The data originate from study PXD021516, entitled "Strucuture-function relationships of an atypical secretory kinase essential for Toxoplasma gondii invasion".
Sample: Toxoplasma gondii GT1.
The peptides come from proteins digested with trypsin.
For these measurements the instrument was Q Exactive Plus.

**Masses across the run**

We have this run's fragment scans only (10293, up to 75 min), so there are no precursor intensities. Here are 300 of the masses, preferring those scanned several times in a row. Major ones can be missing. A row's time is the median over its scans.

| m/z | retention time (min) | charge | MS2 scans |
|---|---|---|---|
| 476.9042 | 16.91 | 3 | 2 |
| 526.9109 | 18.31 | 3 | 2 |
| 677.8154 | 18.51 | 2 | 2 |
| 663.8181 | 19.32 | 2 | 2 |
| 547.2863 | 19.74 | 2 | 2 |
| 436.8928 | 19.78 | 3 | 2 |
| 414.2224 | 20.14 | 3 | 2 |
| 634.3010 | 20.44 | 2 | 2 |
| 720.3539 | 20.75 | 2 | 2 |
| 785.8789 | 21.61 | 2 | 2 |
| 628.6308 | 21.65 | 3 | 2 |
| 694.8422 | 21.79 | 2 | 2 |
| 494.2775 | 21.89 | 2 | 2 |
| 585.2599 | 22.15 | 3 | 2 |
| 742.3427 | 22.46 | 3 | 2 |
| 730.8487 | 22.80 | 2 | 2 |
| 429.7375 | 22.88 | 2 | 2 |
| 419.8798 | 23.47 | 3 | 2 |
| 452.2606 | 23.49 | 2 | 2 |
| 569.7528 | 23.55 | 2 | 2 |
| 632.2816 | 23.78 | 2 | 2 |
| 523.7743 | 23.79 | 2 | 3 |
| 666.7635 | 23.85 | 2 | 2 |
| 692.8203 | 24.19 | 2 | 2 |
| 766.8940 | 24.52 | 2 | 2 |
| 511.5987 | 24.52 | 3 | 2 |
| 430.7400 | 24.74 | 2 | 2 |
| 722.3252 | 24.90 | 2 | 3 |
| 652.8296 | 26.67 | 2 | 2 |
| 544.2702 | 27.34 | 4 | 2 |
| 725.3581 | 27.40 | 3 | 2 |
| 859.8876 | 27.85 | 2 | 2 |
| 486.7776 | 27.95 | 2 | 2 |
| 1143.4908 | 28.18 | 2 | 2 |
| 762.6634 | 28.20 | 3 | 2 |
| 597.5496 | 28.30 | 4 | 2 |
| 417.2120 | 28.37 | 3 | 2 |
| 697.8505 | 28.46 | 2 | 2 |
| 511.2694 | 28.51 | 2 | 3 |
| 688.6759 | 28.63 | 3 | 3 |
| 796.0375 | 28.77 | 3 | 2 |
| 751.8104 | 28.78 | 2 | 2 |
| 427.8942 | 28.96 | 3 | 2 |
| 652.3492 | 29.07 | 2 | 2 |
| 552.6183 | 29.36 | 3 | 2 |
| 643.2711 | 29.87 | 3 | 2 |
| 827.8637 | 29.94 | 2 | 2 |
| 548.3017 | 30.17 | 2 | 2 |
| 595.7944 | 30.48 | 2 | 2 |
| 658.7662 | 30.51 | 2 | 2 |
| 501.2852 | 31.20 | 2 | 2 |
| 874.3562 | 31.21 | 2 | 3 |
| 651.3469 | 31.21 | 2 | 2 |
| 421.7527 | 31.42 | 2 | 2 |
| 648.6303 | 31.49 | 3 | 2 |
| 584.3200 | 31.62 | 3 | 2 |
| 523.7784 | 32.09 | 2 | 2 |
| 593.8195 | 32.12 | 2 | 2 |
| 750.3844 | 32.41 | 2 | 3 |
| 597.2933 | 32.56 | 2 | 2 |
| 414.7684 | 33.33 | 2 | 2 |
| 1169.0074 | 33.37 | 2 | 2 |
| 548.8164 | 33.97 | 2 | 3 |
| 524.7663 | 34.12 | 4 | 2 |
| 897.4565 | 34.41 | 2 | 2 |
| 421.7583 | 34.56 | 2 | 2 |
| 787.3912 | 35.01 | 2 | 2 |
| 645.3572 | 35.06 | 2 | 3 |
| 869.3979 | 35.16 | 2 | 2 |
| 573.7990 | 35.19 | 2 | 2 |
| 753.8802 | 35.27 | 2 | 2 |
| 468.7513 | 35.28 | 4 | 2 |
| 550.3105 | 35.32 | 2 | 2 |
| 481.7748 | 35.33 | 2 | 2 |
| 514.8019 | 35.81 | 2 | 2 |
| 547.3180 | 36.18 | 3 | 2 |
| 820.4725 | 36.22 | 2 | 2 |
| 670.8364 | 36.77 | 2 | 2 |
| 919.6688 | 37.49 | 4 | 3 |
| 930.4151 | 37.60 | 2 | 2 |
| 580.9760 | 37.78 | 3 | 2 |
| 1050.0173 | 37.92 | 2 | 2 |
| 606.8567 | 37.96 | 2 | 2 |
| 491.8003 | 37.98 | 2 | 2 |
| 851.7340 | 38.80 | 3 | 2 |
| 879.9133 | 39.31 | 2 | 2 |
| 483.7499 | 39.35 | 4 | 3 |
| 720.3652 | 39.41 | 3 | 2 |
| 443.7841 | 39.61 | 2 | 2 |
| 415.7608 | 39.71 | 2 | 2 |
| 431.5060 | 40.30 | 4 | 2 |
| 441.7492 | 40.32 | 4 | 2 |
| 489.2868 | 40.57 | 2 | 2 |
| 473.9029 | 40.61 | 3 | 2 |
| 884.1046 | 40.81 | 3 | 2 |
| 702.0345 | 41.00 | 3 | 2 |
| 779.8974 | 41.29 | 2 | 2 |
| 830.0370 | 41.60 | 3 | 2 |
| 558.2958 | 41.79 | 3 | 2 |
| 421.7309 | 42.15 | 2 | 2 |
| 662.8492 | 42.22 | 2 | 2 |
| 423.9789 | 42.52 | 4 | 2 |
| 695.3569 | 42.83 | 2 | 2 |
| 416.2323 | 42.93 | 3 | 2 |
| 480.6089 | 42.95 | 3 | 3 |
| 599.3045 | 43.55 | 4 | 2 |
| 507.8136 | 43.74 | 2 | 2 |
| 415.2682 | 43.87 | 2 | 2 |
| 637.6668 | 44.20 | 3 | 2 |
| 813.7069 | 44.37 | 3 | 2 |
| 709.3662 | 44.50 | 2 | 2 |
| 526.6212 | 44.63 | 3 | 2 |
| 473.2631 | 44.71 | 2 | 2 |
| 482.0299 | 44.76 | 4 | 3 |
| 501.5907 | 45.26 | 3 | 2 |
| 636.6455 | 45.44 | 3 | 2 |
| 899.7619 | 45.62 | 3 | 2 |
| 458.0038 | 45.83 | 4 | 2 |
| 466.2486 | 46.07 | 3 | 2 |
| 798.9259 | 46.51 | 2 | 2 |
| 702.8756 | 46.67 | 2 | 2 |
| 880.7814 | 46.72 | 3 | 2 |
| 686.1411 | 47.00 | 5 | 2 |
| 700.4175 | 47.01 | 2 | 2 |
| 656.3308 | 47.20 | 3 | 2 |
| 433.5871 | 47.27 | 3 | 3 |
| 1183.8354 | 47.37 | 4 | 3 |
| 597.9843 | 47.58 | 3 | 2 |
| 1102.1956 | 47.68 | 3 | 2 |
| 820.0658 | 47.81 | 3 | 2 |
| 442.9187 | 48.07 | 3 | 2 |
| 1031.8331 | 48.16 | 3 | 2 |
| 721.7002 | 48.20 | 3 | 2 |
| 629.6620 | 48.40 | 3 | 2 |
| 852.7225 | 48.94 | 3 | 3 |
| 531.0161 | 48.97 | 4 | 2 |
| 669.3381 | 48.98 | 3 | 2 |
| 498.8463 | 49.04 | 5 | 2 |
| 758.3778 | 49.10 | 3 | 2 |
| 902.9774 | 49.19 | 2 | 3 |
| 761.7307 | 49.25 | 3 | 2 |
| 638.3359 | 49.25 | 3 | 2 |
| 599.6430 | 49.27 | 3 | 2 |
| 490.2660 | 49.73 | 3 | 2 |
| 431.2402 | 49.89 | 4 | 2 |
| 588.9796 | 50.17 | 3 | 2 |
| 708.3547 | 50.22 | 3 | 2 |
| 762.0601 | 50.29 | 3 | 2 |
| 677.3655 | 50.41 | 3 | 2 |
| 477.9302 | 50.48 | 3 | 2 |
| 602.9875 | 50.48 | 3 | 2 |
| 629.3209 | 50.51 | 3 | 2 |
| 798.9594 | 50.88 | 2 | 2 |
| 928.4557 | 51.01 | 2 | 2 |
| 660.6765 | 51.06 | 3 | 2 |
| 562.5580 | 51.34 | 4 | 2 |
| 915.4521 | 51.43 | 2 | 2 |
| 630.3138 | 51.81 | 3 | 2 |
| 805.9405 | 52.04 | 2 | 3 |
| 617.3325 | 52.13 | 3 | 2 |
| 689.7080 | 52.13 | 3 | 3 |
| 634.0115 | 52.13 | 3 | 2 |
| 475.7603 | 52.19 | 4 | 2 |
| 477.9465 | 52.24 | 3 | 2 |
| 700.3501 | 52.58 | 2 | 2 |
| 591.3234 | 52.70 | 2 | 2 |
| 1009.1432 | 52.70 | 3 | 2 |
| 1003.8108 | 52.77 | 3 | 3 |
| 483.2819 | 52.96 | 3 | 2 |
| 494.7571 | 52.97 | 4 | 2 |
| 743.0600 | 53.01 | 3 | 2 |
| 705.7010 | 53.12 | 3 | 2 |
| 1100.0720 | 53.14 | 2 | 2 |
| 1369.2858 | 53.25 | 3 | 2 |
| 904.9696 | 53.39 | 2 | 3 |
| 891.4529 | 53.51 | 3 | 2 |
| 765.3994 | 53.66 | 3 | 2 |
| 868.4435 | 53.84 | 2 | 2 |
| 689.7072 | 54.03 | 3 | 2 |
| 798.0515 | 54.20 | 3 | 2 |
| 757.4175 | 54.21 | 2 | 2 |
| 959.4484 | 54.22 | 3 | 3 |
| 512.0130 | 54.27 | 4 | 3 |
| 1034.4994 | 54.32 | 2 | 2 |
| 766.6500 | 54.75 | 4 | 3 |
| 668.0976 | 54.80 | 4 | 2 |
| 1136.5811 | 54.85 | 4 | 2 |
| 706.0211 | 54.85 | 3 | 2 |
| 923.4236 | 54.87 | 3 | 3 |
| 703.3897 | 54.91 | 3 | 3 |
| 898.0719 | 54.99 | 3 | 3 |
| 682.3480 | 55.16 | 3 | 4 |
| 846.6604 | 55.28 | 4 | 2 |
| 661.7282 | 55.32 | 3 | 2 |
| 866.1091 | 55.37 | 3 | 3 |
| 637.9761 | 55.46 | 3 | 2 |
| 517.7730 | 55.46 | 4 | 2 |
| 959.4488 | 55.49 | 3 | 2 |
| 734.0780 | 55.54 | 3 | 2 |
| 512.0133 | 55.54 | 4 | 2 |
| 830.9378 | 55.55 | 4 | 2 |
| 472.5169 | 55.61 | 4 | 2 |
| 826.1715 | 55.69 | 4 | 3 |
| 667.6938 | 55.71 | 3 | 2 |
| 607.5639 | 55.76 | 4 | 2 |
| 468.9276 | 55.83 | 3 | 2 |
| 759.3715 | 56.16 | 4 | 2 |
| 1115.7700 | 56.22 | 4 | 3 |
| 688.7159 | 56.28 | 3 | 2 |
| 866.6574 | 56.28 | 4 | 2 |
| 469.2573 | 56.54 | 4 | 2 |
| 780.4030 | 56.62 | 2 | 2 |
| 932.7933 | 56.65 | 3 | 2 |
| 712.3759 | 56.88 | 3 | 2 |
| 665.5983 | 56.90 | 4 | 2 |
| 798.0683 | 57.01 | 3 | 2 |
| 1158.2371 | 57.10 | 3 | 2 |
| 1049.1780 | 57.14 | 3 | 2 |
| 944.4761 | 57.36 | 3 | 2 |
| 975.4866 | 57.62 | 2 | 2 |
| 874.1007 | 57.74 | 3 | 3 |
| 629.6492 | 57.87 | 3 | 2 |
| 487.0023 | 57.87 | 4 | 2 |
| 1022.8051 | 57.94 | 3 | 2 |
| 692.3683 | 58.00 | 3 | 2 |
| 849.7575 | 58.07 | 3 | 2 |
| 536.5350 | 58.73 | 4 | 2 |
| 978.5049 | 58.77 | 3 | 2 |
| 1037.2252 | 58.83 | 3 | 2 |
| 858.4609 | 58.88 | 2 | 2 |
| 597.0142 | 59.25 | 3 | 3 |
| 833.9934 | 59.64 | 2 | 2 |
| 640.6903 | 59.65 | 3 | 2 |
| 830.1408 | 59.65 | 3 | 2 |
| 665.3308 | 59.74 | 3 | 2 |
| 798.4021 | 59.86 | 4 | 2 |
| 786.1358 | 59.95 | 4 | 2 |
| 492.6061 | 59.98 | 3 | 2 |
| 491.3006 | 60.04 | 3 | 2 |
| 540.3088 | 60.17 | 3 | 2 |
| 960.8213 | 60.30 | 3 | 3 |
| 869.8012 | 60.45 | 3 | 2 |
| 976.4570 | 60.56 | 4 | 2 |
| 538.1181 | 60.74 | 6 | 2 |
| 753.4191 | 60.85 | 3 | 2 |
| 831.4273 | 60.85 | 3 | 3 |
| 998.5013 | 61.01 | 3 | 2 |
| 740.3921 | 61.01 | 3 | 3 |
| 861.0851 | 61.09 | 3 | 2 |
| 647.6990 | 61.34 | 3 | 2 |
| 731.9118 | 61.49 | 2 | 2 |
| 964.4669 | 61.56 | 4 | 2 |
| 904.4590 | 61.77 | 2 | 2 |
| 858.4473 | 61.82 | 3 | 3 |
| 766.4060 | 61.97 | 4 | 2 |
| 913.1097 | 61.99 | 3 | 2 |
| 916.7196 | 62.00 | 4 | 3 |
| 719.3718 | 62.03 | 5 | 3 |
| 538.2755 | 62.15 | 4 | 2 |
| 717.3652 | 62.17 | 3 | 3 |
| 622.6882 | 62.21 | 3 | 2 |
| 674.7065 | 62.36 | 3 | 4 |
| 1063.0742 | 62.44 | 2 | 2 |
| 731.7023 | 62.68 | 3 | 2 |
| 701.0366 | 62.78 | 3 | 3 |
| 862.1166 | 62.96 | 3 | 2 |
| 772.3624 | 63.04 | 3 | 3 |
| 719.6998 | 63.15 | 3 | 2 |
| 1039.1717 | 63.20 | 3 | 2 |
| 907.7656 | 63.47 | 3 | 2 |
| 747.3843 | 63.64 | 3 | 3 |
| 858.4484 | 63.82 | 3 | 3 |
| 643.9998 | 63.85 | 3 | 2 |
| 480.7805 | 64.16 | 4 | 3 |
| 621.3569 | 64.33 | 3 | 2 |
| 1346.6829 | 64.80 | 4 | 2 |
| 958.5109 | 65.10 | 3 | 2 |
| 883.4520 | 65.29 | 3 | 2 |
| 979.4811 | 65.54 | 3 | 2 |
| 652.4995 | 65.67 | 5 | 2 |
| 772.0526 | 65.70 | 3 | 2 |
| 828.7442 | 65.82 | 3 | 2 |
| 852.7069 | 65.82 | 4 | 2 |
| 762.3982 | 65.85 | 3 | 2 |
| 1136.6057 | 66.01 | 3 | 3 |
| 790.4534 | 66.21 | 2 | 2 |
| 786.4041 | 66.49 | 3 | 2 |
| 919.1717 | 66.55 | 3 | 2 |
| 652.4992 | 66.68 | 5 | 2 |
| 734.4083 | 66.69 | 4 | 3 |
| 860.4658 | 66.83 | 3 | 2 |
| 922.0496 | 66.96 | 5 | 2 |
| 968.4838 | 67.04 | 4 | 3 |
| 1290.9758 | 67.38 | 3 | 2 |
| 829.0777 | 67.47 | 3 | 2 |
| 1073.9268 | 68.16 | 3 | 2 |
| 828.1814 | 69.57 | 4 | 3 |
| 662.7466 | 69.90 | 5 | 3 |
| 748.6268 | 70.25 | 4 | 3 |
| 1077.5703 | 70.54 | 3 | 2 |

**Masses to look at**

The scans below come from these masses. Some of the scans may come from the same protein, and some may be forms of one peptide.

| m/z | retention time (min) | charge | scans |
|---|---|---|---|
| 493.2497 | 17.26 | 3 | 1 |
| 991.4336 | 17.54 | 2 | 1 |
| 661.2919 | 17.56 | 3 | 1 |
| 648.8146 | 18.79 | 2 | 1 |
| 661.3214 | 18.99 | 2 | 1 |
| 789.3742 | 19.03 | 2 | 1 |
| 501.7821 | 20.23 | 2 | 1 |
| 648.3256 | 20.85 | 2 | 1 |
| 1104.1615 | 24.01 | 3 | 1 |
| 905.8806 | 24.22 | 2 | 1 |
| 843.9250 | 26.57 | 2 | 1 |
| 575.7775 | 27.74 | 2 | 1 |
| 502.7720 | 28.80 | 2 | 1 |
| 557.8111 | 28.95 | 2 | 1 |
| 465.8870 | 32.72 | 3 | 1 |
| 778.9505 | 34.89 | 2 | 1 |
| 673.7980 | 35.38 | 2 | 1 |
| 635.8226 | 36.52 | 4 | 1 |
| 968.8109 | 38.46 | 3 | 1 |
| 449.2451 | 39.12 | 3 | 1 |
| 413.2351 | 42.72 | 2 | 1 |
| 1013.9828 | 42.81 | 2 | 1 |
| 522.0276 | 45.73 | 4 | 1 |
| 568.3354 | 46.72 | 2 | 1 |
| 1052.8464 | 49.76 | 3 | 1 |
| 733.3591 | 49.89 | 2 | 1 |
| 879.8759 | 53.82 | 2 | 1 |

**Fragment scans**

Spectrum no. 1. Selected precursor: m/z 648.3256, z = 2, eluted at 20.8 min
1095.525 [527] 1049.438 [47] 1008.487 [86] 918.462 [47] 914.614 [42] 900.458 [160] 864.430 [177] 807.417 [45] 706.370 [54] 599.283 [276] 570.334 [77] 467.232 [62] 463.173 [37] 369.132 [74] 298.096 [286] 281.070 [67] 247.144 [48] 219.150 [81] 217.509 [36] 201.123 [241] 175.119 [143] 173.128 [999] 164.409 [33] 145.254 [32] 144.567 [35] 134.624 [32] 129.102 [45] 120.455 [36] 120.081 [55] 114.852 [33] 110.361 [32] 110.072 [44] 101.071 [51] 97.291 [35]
Top candidate: TVSGSGTSTTLER
Conf.: 99%
Not ruled out: n/a
Peak assignments: 173.13 a2; 175.12 y1; 201.12 b2; 467.23 y9-H2O^2+; 706.37 y6; 807.42 y7; 864.43 y8; 1008.49 y10; 1095.53 y11

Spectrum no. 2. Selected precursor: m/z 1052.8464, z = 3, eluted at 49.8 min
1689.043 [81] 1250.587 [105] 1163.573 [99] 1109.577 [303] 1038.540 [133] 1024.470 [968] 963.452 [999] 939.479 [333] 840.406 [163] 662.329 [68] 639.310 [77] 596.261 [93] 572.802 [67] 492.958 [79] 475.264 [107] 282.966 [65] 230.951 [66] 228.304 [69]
Top candidate: PATLEEQAVVAPPGDQTAMSSLPFEDTAAGR
Conf.: 90%
Not ruled out: n/a
Peak assignments: 475.26 y5; 596.26 int(PPGDQT); 840.41 b8; 939.48 b9; 963.45 y9; 1024.47 y20^2+; 1038.54 b10; 1109.58 b11; 1163.57 y11; 1250.59 y12

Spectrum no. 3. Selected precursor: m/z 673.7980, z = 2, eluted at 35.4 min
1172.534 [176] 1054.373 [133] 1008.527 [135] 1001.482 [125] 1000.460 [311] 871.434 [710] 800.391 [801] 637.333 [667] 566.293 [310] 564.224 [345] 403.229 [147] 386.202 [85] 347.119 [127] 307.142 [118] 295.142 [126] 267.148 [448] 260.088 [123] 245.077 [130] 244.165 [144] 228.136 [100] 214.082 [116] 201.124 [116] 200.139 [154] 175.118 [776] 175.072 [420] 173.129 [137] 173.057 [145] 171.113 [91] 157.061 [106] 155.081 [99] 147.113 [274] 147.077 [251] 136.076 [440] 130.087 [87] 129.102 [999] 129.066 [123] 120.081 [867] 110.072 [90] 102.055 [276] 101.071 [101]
Top candidate: SSGDEAYAYLDR
Conf.: 99%
Not ruled out: n/a
Peak assignments: 102.06 imm(E); 136.08 imm(Y); 147.08 a2; 157.06 b2-H2O; 173.06 int(GD); 175.07 b2; 175.12 y1; 214.08 b3-H2O; 245.08 int(DE); 260.09 int(SGD); 347.12 b4; 386.20 y3-NH3; 403.23 y3; 566.29 y4; 637.33 y5; 800.39 y6; 871.43 y7; 1000.46 y8; 1172.53 y10

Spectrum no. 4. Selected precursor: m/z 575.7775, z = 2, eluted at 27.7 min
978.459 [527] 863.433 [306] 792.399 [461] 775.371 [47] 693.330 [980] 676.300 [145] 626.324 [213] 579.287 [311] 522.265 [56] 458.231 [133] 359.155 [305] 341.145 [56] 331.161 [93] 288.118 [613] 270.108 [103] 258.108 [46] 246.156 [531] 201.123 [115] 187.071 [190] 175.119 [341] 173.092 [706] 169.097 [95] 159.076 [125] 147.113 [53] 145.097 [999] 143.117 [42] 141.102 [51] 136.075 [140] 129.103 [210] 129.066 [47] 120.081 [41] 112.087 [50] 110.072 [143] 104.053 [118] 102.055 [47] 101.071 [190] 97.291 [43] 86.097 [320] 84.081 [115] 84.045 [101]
Top candidate: TADAVNGFEAR
Conf.: 99%
Not ruled out: n/a
Peak assignments: 84.05 imm(E-H2O); 102.06 imm(E); 112.09 imm(R-NH3); 120.08 imm(F); 145.10 a2; 159.08 int(AD-CO); 173.09 b2; 175.12 y1; 187.07 int(AD); 246.16 y2; 258.11 int(ADA); 270.11 b3-H2O; 288.12 b3; 331.16 a4; 341.15 b4-H2O; 359.16 b4; 522.27 y4; 579.29 y5; 676.30 y6-NH3; 693.33 y6; 775.37 y7-NH3; 792.40 y7; 863.43 y8; 978.46 y9

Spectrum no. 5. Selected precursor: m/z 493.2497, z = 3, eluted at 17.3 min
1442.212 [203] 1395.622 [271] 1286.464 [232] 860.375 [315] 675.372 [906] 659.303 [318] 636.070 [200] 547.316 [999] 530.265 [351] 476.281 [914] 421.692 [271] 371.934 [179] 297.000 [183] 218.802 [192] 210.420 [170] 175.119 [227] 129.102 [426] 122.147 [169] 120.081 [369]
Top candidate: RATGSGEGSGAASTLR
Conf.: 90%
Not ruled out: n/a
Peak assignments: 175.12 y1; 421.69 b10-H2O^2+; 476.28 y4; 530.27 b6; 547.32 y5; 659.30 b7; 675.37 y7; 860.38 b10

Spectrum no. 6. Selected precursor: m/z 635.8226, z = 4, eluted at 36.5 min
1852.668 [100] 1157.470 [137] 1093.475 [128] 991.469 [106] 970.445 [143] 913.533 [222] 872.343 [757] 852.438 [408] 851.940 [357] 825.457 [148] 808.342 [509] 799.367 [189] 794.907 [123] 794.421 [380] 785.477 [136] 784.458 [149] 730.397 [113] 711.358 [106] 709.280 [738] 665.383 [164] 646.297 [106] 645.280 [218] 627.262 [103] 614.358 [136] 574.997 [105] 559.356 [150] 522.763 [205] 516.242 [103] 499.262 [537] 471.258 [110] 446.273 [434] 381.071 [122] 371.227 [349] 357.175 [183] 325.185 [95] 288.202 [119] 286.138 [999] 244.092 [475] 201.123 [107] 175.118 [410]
Top candidate: ARPSSPNQDEETREPLSSLGTIR
Conf.: 90%
Not ruled out: n/a
Peak assignments: 175.12 y1; 288.20 y2; 446.27 y4; 499.26 b5; 516.24 int(EETR); 559.36 y5; 665.38 y12^2+; 794.42 y14^2+; 799.37 b14^2+; 851.94 y15^2+; 852.44 y15^2+ iso1; 991.47 b18^2+

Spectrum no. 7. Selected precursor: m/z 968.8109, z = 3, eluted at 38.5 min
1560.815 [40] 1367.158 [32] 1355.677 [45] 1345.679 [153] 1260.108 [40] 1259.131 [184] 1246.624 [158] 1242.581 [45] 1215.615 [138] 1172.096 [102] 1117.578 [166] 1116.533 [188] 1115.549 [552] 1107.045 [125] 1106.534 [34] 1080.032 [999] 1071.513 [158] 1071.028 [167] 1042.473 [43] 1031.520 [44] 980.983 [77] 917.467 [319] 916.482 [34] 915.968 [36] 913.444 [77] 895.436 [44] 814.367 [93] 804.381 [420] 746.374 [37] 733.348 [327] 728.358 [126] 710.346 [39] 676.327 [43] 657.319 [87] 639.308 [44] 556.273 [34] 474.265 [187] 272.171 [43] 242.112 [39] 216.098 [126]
Top candidate: TASQSSLAPTGDNNSKVESIIAGSDTTPR
Conf.: 99%
Not ruled out: n/a
Peak assignments: 216.10 int(SQ); 242.11 b3-H2O; 272.17 y2; 474.27 y4; 657.32 b7-H2O; 676.33 y6; 728.36 b8-H2O; 733.35 y7; 746.37 b8; 804.38 y8; 917.47 y9; 980.98 y19^2+; 1031.52 y20^2+; 1071.03 y21-H2O^2+; 1071.51 y21-NH3^2+; 1080.03 y21^2+; 1106.53 b23-NH3^2+; 1107.05 y22-NH3^2+; 1115.55 y22^2+; 1116.53 b12; 1117.58 y11; 1172.10 y23^2+; 1215.62 y24^2+; 1246.62 y12; 1259.13 y25^2+; 1345.68 y13; 1560.82 y15

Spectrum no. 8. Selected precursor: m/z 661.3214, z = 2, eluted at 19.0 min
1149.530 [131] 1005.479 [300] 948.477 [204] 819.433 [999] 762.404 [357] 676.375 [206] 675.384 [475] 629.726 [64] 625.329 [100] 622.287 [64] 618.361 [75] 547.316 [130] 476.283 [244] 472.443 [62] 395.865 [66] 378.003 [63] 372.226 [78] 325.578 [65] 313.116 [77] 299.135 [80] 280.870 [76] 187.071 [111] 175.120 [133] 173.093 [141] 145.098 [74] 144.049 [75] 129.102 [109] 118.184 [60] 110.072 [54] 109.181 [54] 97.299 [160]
Against scan 5, this peptide measures about 156.10 Da lighter. The peaks in common include scan 5's y1, y4, y5 and y7.
Top candidate: ATGSGEGSGAASTLR
Conf.: 99%
Not ruled out: n/a
Peak assignments: 145.10 a2; 173.09 b2; 175.12 y1; 187.07 int(GE); 299.14 b4-H2O; 372.23 y3-NH3; 476.28 y4; 547.32 y5; 618.36 y6; 675.38 y7; 762.40 y8; 819.43 y9; 948.48 y10; 1005.48 y11; 1149.53 y13

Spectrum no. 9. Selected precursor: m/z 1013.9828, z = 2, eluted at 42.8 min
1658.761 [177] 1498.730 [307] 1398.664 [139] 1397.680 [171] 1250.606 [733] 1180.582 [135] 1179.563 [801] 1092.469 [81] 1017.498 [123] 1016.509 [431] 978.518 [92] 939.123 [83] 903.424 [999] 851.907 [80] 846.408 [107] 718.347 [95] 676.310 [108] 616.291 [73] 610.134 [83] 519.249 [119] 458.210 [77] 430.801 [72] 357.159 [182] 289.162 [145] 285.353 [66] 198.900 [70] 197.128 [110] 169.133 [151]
Top candidate: ATPVC[+57.0215]TFAYLGQAQTENR
Conf.: 99%
Not ruled out: n/a
Peak assignments: 169.13 int(PV-CO); 197.13 int(PV); 289.16 y2; 357.16 int(PVC[+57.0215]); 519.25 y4; 676.31 int(PVC[+57.0215]TFA); 718.35 y6; 846.41 y7; 903.42 y8; 1016.51 y9; 1179.56 y10; 1250.61 y11; 1397.68 y12; 1498.73 y13; 1658.76 y14

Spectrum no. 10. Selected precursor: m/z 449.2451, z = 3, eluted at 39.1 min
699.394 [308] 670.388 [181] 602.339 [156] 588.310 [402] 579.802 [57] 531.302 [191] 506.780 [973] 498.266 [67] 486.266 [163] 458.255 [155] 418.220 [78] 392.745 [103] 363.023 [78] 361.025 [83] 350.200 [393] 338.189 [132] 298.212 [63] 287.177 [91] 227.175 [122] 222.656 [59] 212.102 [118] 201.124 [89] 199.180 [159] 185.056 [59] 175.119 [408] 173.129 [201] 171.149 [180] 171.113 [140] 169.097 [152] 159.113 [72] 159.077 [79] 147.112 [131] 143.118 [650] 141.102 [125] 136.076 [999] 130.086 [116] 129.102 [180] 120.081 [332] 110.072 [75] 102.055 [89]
Top candidate: GIYPNLDELRR
Conf.: 99%
Not ruled out: n/a
Peak assignments: 102.06 imm(E); 136.08 imm(Y); 143.12 a2; 171.11 b2; 175.12 y1; 212.10 int(PN); 222.66 y3^2+; 287.18 y4^2+; 338.19 y8^3+; 458.26 y7^2+; 498.27 y8-NH3^2+; 506.78 y8^2+; 579.80 y9-NH3^2+; 588.31 y9^2+

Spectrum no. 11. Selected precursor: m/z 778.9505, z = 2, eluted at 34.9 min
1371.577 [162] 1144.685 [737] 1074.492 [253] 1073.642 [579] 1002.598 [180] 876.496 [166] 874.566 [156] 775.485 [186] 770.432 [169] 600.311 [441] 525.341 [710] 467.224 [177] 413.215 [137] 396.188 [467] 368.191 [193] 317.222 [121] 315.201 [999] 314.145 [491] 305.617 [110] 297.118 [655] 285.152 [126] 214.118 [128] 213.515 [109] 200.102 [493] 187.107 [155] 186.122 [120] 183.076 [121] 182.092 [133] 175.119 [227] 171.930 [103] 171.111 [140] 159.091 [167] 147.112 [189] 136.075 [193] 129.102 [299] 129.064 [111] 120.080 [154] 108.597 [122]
Top candidate: QANVAAQVLHPLPAK
Conf.: 99%
Not ruled out: n/a
Peak assignments: 129.10 y1-H2O; 147.11 y1; 171.11 int(VA); 182.09 b2-H2O; 183.08 b2-NH3; 186.12 int(NV-CO); 200.10 b2; 214.12 int(NV); 297.12 b3-NH3; 314.15 b3; 315.20 y3; 396.19 b4-NH3; 413.22 b4; 467.22 b5-NH3; 525.34 y5; 770.43 precursor-NH3^2+; 775.49 y7; 874.57 y8; 1002.60 y9; 1073.64 y10; 1144.69 y11

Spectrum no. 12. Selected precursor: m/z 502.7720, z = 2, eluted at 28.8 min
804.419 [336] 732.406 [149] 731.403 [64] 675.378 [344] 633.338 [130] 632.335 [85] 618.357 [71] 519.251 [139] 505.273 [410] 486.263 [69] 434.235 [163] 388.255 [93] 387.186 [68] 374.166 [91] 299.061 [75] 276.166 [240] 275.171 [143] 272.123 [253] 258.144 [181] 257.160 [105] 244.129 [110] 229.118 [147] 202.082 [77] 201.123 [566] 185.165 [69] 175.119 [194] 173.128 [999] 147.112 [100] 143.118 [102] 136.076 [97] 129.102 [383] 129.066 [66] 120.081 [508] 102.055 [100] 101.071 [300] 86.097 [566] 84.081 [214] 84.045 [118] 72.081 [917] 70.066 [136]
Top candidate: SLEGIASTAR
Conf.: 99%
Not ruled out: n/a
Peak assignments: 84.05 imm(E-H2O); 86.10 imm(L/I); 102.06 imm(E); 173.13 a2; 175.12 y1; 201.12 b2; 387.19 b4; 434.24 y4; 505.27 y5; 618.36 y6; 675.38 y7; 804.42 y8

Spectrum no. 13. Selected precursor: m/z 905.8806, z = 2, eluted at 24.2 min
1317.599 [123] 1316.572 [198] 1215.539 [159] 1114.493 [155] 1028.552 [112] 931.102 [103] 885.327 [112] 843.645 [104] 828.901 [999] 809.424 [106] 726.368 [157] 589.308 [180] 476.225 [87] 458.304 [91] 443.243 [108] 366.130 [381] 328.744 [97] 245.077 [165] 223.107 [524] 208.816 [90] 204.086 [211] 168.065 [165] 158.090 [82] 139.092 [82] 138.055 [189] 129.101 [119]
Top candidate: SYDETTGESDHQQWK
Conf.: 90%
Not ruled out: n/a
Peak assignments: 129.10 y1-H2O; 223.11 a2; 366.13 b3; 443.24 y3-H2O; 589.31 y4; 726.37 y5; 1114.49 y9; 1215.54 y10

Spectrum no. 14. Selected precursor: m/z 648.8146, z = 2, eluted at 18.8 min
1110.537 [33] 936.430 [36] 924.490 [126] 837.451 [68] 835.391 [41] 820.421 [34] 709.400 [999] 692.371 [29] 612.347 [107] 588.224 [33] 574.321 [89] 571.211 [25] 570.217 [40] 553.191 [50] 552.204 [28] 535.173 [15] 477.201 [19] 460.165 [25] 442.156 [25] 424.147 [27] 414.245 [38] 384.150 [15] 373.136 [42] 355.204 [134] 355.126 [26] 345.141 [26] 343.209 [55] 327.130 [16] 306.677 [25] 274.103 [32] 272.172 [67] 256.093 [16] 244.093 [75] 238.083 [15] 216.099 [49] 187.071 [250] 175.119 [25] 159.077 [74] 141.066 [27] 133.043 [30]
Top candidate: GEGESQPPTAAPR
Conf.: 99%
Not ruled out: n/a
Peak assignments: 159.08 a2; 175.12 y1; 187.07 b2; 216.10 a3; 244.09 b3; 256.09 int(GES-H2O); 272.17 y2; 274.10 int(GES); 306.68 y6^2+; 343.21 y3; 345.14 a4; 355.13 b4-H2O; 355.20 y7^2+; 373.14 b4; 414.25 y4; 442.16 b5-H2O; 460.17 b5; 570.22 b6-H2O; 588.22 b6; 612.35 y6; 692.37 y7-NH3; 709.40 y7; 837.45 y8; 924.49 y9

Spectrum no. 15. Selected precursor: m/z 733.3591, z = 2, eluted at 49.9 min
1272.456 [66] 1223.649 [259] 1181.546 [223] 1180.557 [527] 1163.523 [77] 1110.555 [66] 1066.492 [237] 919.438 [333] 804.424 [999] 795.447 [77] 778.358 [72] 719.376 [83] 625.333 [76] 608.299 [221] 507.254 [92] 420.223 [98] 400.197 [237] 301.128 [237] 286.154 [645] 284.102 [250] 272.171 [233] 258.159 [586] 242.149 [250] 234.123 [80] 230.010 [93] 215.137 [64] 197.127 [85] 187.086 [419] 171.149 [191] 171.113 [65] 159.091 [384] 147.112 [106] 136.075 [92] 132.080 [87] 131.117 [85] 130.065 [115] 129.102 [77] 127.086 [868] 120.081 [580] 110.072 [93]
Top candidate: VWNFDPVTSSWK
Conf.: 99%
Not ruled out: n/a
Peak assignments: 120.08 imm(F); 129.10 y1-H2O; 147.11 y1; 159.09 imm(W); 197.13 int(PV); 258.16 a2; 286.15 b2; 301.13 int(WN); 400.20 b3; 420.22 y3; 507.25 y4; 608.30 y5; 804.42 y7; 919.44 y8; 1163.52 y10-NH3; 1180.56 y10

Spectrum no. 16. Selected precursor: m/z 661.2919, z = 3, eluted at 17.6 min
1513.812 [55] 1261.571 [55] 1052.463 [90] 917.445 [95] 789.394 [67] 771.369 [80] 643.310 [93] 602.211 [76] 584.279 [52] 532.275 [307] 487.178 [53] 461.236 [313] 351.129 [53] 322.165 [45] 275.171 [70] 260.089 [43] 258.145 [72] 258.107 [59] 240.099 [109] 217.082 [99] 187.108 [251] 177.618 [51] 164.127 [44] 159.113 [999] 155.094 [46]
Top candidate: SVDTGSGSDASTEQQAGEQK
Conf.: 90%
Not ruled out: n/a
Peak assignments: 159.11 a2; 187.11 b2; 217.08 int(DT); 240.10 int(EQ-H2O); 258.11 int(EQ); 258.15 y2-NH3; 260.09 int(GSD); 275.17 y2; 461.24 y4; 532.28 y5; 643.31 y6-NH3; 771.37 y7-NH3; 917.45 y8

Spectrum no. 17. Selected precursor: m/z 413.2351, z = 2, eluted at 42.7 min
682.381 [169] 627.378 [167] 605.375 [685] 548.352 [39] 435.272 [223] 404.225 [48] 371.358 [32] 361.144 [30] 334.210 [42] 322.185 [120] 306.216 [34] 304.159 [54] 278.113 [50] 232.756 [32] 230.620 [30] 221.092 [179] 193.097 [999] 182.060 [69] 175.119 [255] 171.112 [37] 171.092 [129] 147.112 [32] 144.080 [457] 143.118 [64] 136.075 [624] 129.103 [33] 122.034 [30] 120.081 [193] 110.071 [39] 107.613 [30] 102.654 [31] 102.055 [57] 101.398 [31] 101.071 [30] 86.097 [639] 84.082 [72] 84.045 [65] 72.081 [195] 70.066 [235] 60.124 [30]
Top candidate: GYGLLFR
Conf.: 99%
Not ruled out: n/a
Peak assignments: 86.10 imm(L/I); 120.08 imm(F); 136.08 imm(Y); 143.12 int(GL-CO); 171.11 int(GL); 175.12 y1; 193.10 a2; 221.09 b2; 278.11 b3; 322.19 y2; 404.23 precursor-H2O^2+; 435.27 y3; 548.35 y4; 605.38 y5

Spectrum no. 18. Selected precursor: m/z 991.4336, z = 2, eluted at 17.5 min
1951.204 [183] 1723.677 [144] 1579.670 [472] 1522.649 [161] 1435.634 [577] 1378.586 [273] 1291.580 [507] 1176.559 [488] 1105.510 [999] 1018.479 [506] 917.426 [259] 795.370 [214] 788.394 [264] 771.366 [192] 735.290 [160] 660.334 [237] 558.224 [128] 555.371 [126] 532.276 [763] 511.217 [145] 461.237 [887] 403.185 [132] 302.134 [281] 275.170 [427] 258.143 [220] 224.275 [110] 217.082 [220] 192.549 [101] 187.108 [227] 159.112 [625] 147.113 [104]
Same neutral mass as scan 16, in a different charge state and at about the same time. The peaks in common include that scan's b2, y2, y4, y5 and y8.
Top candidate: SVDTGSGSDASTEQQAGEQK
Conf.: 99%
Not ruled out: n/a
Peak assignments: 147.11 y1; 159.11 a2; 187.11 b2; 217.08 int(DT); 258.14 y2-NH3; 275.17 y2; 302.13 b3; 403.19 b4; 461.24 y4; 532.28 y5; 660.33 y6; 771.37 y7-NH3; 788.39 y7; 917.43 y8; 1018.48 y9; 1105.51 y10; 1176.56 y11; 1291.58 y12; 1378.59 y13; 1435.63 y14; 1522.65 y15; 1579.67 y16

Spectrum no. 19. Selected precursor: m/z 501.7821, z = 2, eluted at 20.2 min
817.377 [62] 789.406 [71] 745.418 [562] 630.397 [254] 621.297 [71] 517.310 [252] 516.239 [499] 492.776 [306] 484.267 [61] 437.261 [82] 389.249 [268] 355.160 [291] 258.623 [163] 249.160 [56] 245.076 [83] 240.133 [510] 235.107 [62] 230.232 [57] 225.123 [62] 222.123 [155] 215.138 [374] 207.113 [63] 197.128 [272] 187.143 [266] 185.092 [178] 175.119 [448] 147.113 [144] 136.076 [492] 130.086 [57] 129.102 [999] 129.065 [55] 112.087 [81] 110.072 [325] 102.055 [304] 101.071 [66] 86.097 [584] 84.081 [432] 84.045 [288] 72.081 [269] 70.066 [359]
Top candidate: EKDLQTLR
Conf.: 90%
Not ruled out: n/a
Peak assignments: 84.05 imm(E-H2O); 84.08 imm(K-NH3); 86.10 imm(L/I); 101.07 imm(Q); 102.06 a1; 112.09 imm(R-NH3); 175.12 y1; 240.13 b2-H2O; 355.16 b3-H2O; 389.25 y3; 437.26 y7^2+; 492.78 precursor-H2O^2+; 517.31 y4; 630.40 y5; 745.42 y6

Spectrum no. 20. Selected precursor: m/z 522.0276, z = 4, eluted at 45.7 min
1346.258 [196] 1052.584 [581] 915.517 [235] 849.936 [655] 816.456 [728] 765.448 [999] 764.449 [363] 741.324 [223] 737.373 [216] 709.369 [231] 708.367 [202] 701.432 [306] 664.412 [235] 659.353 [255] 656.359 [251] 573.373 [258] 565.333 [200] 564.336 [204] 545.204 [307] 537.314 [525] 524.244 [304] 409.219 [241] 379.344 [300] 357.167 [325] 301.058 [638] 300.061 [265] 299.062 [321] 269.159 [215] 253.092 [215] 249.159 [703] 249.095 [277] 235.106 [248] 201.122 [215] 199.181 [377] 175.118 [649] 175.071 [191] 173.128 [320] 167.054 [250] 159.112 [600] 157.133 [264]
Top candidate: LSSVSFFHQHVDGASVLVR
Conf.: 99%
Not ruled out: n/a
Peak assignments: 173.13 a2; 175.12 y1; 201.12 b2; 573.37 y5; 659.35 y12^2+; 701.43 y7; 816.46 y8; 849.94 y15^2+; 915.52 y9; 1052.58 y10

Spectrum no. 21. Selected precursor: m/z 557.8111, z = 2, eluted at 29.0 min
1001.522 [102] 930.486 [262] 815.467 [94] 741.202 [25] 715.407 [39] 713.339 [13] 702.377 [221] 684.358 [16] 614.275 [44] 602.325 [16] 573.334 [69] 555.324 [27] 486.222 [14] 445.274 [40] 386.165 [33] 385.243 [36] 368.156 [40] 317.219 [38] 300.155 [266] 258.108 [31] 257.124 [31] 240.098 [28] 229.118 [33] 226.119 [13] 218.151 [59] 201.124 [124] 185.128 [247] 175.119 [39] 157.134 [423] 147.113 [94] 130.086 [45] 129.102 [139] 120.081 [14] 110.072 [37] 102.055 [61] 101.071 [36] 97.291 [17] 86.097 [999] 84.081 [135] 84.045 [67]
Top candidate: LADIEQQVAK
Conf.: 99%
Not ruled out: n/a
Peak assignments: 84.05 imm(E-H2O); 84.08 imm(K-NH3); 86.10 imm(L/I); 101.07 imm(Q); 102.06 imm(E); 129.10 y1-H2O; 130.09 y1-NH3; 147.11 y1; 157.13 a2; 185.13 b2; 201.12 y2-NH3; 218.15 y2; 229.12 int(DI); 240.10 int(EQ-H2O); 257.12 int(QQ); 258.11 int(EQ); 300.16 b3; 317.22 y3; 368.16 int(EQQ-H2O); 386.17 int(EQQ); 445.27 y4; 486.22 int(DIEQ); 573.33 y5; 684.36 y6-H2O; 702.38 y6; 815.47 y7; 930.49 y8; 1001.52 y9

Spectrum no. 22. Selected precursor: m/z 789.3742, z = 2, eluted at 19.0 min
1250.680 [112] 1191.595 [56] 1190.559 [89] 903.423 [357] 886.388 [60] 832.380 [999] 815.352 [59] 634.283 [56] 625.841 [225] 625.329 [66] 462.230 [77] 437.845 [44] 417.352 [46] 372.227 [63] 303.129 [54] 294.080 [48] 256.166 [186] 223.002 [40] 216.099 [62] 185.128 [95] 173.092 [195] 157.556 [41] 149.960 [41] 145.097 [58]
Top candidate: TASQSSLAPTGDNNSK
Conf.: 90%
Not ruled out: n/a
Peak assignments: 145.10 a2; 173.09 b2; 185.13 int(LA); 216.10 int(SQ); 303.13 int(SQS); 462.23 y4; 634.28 y6; 815.35 y8-NH3; 832.38 y8; 886.39 y9-NH3; 903.42 y9; 1190.56 y12

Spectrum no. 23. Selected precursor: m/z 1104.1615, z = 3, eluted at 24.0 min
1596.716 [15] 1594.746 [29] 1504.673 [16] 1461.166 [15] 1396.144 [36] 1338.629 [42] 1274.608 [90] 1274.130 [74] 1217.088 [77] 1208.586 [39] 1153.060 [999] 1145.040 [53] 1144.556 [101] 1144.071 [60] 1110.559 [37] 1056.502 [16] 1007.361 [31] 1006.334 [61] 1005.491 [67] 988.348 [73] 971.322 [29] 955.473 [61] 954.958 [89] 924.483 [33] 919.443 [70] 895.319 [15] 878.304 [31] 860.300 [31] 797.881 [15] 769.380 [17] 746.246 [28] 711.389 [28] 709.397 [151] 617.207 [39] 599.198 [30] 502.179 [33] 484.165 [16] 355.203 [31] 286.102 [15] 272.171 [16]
Against scan 14, the neutral mass is about 2013.85 Da heavier. Shared peaks include scan 14's y2, y7, y7^2+ and y9.
Top candidate: ESSSEDENQPPTTASRPSNGEGESQPPTAAPR
Conf.: 90%
Not ruled out: n/a
Peak assignments: 272.17 y2; 286.10 b3-H2O; 355.20 y7^2+; 502.18 b5-H2O; 617.21 b6-H2O; 709.40 y7; 746.25 b7-H2O; 797.88 y16^2+; 860.30 b8-H2O; 878.30 b8; 919.44 y18^2+; 924.48 y9; 954.96 y19^2+; 988.35 b9-H2O; 1005.49 y20^2+; 1110.56 y11; 1144.56 y23-NH3^2+; 1153.06 y23^2+; 1208.59 y24-NH3^2+; 1217.09 y24^2+; 1338.63 y26^2+; 1396.14 y27^2+; 1594.75 y16

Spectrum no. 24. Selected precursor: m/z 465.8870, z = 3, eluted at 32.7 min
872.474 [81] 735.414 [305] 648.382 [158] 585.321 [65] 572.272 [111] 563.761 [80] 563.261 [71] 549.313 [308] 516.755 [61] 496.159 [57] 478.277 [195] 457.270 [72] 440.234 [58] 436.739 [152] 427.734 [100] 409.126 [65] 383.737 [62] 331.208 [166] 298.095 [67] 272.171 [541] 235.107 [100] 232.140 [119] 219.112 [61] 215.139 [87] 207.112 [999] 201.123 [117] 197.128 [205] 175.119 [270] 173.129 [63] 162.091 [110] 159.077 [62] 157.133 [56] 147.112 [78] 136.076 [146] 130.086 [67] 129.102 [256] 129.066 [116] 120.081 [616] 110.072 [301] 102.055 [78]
Top candidate: SFEC[+57.0215]HSVAFVGR
Conf.: 99%
Not ruled out: n/a
Peak assignments: 102.06 imm(E); 110.07 imm(H); 120.08 imm(F); 175.12 y1; 207.11 a2; 219.11 int(AF); 232.14 y2; 235.11 b2; 298.10 int(C[+57.0215]H); 331.21 y3; 427.73 y8-H2O^2+; 436.74 y8^2+; 478.28 y4; 516.76 y9^2+; 549.31 y5; 572.27 y10-H2O^2+; 648.38 y6; 735.41 y7; 872.47 y8

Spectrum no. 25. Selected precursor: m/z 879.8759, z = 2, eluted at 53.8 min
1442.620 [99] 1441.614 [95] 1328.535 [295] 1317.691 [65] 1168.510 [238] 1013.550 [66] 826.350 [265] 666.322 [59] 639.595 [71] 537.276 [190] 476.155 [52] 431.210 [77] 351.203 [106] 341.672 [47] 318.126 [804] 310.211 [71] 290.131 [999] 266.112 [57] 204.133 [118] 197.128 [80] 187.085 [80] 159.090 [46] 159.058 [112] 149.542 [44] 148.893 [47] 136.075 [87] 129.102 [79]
Top candidate: MWIC[+57.0215]GGEVC[+57.0215]EWFGK
Conf.: 99%
Not ruled out: n/a
Peak assignments: 129.10 y1-H2O; 159.09 imm(W); 204.13 y2; 290.13 a2; 318.13 b2; 351.20 y3; 431.21 b3; 476.16 int(C[+57.0215]EW); 537.28 y4; 666.32 y5; 826.35 y6; 1168.51 y10; 1328.54 y11; 1441.61 y12; 1442.62 y12 iso1

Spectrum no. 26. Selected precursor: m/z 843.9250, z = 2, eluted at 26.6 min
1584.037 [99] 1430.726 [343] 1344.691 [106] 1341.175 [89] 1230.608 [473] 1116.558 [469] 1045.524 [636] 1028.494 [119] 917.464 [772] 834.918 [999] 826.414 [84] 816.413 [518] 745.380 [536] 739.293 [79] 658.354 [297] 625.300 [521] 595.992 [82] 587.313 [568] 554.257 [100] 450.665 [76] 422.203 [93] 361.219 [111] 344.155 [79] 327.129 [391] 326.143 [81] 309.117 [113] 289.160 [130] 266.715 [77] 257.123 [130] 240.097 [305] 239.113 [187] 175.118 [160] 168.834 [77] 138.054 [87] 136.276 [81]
Top candidate: QQSLNAQTASAPESVR
Conf.: 99%
Not ruled out: n/a
Peak assignments: 175.12 y1; 239.11 b2-H2O; 240.10 b2-NH3; 257.12 b2; 326.14 b3-H2O; 327.13 b3-NH3; 344.16 b3; 361.22 y3; 554.26 b5-NH3; 587.31 y5; 658.35 y6; 745.38 y7; 816.41 y8; 834.92 precursor-H2O^2+; 917.46 y9; 1028.49 y10-NH3; 1045.52 y10; 1116.56 y11; 1230.61 y12; 1430.73 y14

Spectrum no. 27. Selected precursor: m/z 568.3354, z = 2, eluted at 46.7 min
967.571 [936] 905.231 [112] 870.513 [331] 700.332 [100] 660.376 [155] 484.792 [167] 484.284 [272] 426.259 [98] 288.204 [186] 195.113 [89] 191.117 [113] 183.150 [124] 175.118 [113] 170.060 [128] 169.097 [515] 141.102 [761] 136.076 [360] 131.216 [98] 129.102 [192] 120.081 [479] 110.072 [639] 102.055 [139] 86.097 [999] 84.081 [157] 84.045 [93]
Top candidate: APPPLWLSVR
Conf.: 90%
Not ruled out: n/a
Peak assignments: 86.10 imm(L/I); 141.10 a2; 169.10 b2; 175.12 y1; 195.11 int(PP); 484.28 y8^2+; 660.38 y5; 870.51 y7; 967.57 y8

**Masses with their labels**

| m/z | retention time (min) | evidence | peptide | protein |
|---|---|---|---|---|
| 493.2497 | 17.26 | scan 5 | RATGSGEGSGAASTLR | Glycosylphosphatidylinositol anchor attachment protein 1 (S7UK28) |
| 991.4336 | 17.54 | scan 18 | SVDTGSGSDASTEQQAGEQK | a variant or close relative of RON4 |
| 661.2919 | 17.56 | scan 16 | SVDTGSGSDASTEQQAGEQK | a variant or close relative of RON4 |
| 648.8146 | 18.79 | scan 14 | GEGESQPPTAAPR | RON4 |
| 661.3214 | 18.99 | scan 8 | ATGSGEGSGAASTLR | Glycosylphosphatidylinositol anchor attachment protein 1 (S7UK28) |
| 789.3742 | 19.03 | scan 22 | TASQSSLAPTGDNNSK | RON4 |
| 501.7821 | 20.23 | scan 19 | EKDLQTLR | - |
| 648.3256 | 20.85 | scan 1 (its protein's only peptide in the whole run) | TVSGSGTSTTLER | Uncharacterized protein (S7UT41) (rests on one peptide) |
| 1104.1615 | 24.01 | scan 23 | ESSSEDENQPPTTASRPSNGEGESQPPTAAPR | RON4 |
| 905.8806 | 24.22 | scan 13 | SYDETTGESDHQQWK | RON4 |
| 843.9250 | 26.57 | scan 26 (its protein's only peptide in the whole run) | QQSLNAQTASAPESVR | Transmembrane protein (A0A125YGU7) (rests on one peptide) |
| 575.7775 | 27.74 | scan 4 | TADAVNGFEAR | Kelch repeat-containing protein (A0A125YHQ0) |
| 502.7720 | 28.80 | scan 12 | SLEGIASTAR | Kelch repeat-containing protein (A0A125YHQ0) |
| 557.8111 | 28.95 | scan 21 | LADIEQQVAK | Kelch repeat-containing protein (A0A125YHQ0) |
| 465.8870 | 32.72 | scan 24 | SFEC[+57.0215]HSVAFVGR | Kelch repeat-containing protein (A0A125YHQ0) |
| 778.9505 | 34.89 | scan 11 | QANVAAQVLHPLPAK | RON4 |
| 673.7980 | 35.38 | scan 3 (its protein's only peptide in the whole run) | SSGDEAYAYLDR | Serine aminopeptidase S33 domain-containing protein (S7UI82) (rests on one peptide) |
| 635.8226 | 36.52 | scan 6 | ARPSSPNQDEETREPLSSLGTIR | Lipase (S7WDX0) |
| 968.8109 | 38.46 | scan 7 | TASQSSLAPTGDNNSKVESIIAGSDTTPR | RON4 |
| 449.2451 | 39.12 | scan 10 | GIYPNLDELRR | a variant or close relative of RON4 |
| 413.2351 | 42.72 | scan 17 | GYGLLFR | Lipase (S7WDX0) |
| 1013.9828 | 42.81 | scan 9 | ATPVC[+57.0215]TFAYLGQAQTENR | Kelch repeat-containing protein (A0A125YHQ0) |
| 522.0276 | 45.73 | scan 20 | LSSVSFFHQHVDGASVLVR | RON4 |
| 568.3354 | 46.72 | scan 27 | APPPLWLSVR | Glycosylphosphatidylinositol anchor attachment protein 1 (S7UK28) |
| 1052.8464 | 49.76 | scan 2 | PATLEEQAVVAPPGDQTAMSSLPFEDTAAGR | Transmembrane protein (A0A125YHH6) |
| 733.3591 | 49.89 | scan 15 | VWNFDPVTSSWK | Kelch repeat-containing protein (A0A125YHQ0) |
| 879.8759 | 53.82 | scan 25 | MWIC[+57.0215]GGEVC[+57.0215]EWFGK | Kelch repeat-containing protein (A0A125YHQ0) |

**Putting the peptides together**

- Scans 4, 9, 12, 15, 21, 24 and 25: 7 peptides of Kelch repeat-containing protein (TGGT1_321420, A0A125YHQ0). These scans cover residues 63-74, 163-174, 311-324, 391-408, 413-422, 442-451 and 486-496 of its 554 residues.
- Scans 5, 8 and 27: 3 peptides of Glycosylphosphatidylinositol anchor attachment protein 1 (TGGT1_319300, S7UK28). These scans cover residues 142-157 and 734-743 of its 1011 residues.
- Scans 6 and 17: 2 peptides of Lipase (TGGT1_262400, S7WDX0). These scans cover residues 613-635 and 1096-1102 of its 1409 residues.
- Scans 7, 10, 11, 13, 14, 16, 18, 20, 22 and 23: 9 peptides of Rhoptry neck protein 4 (RON4, B6KJ32) or of its close relatives.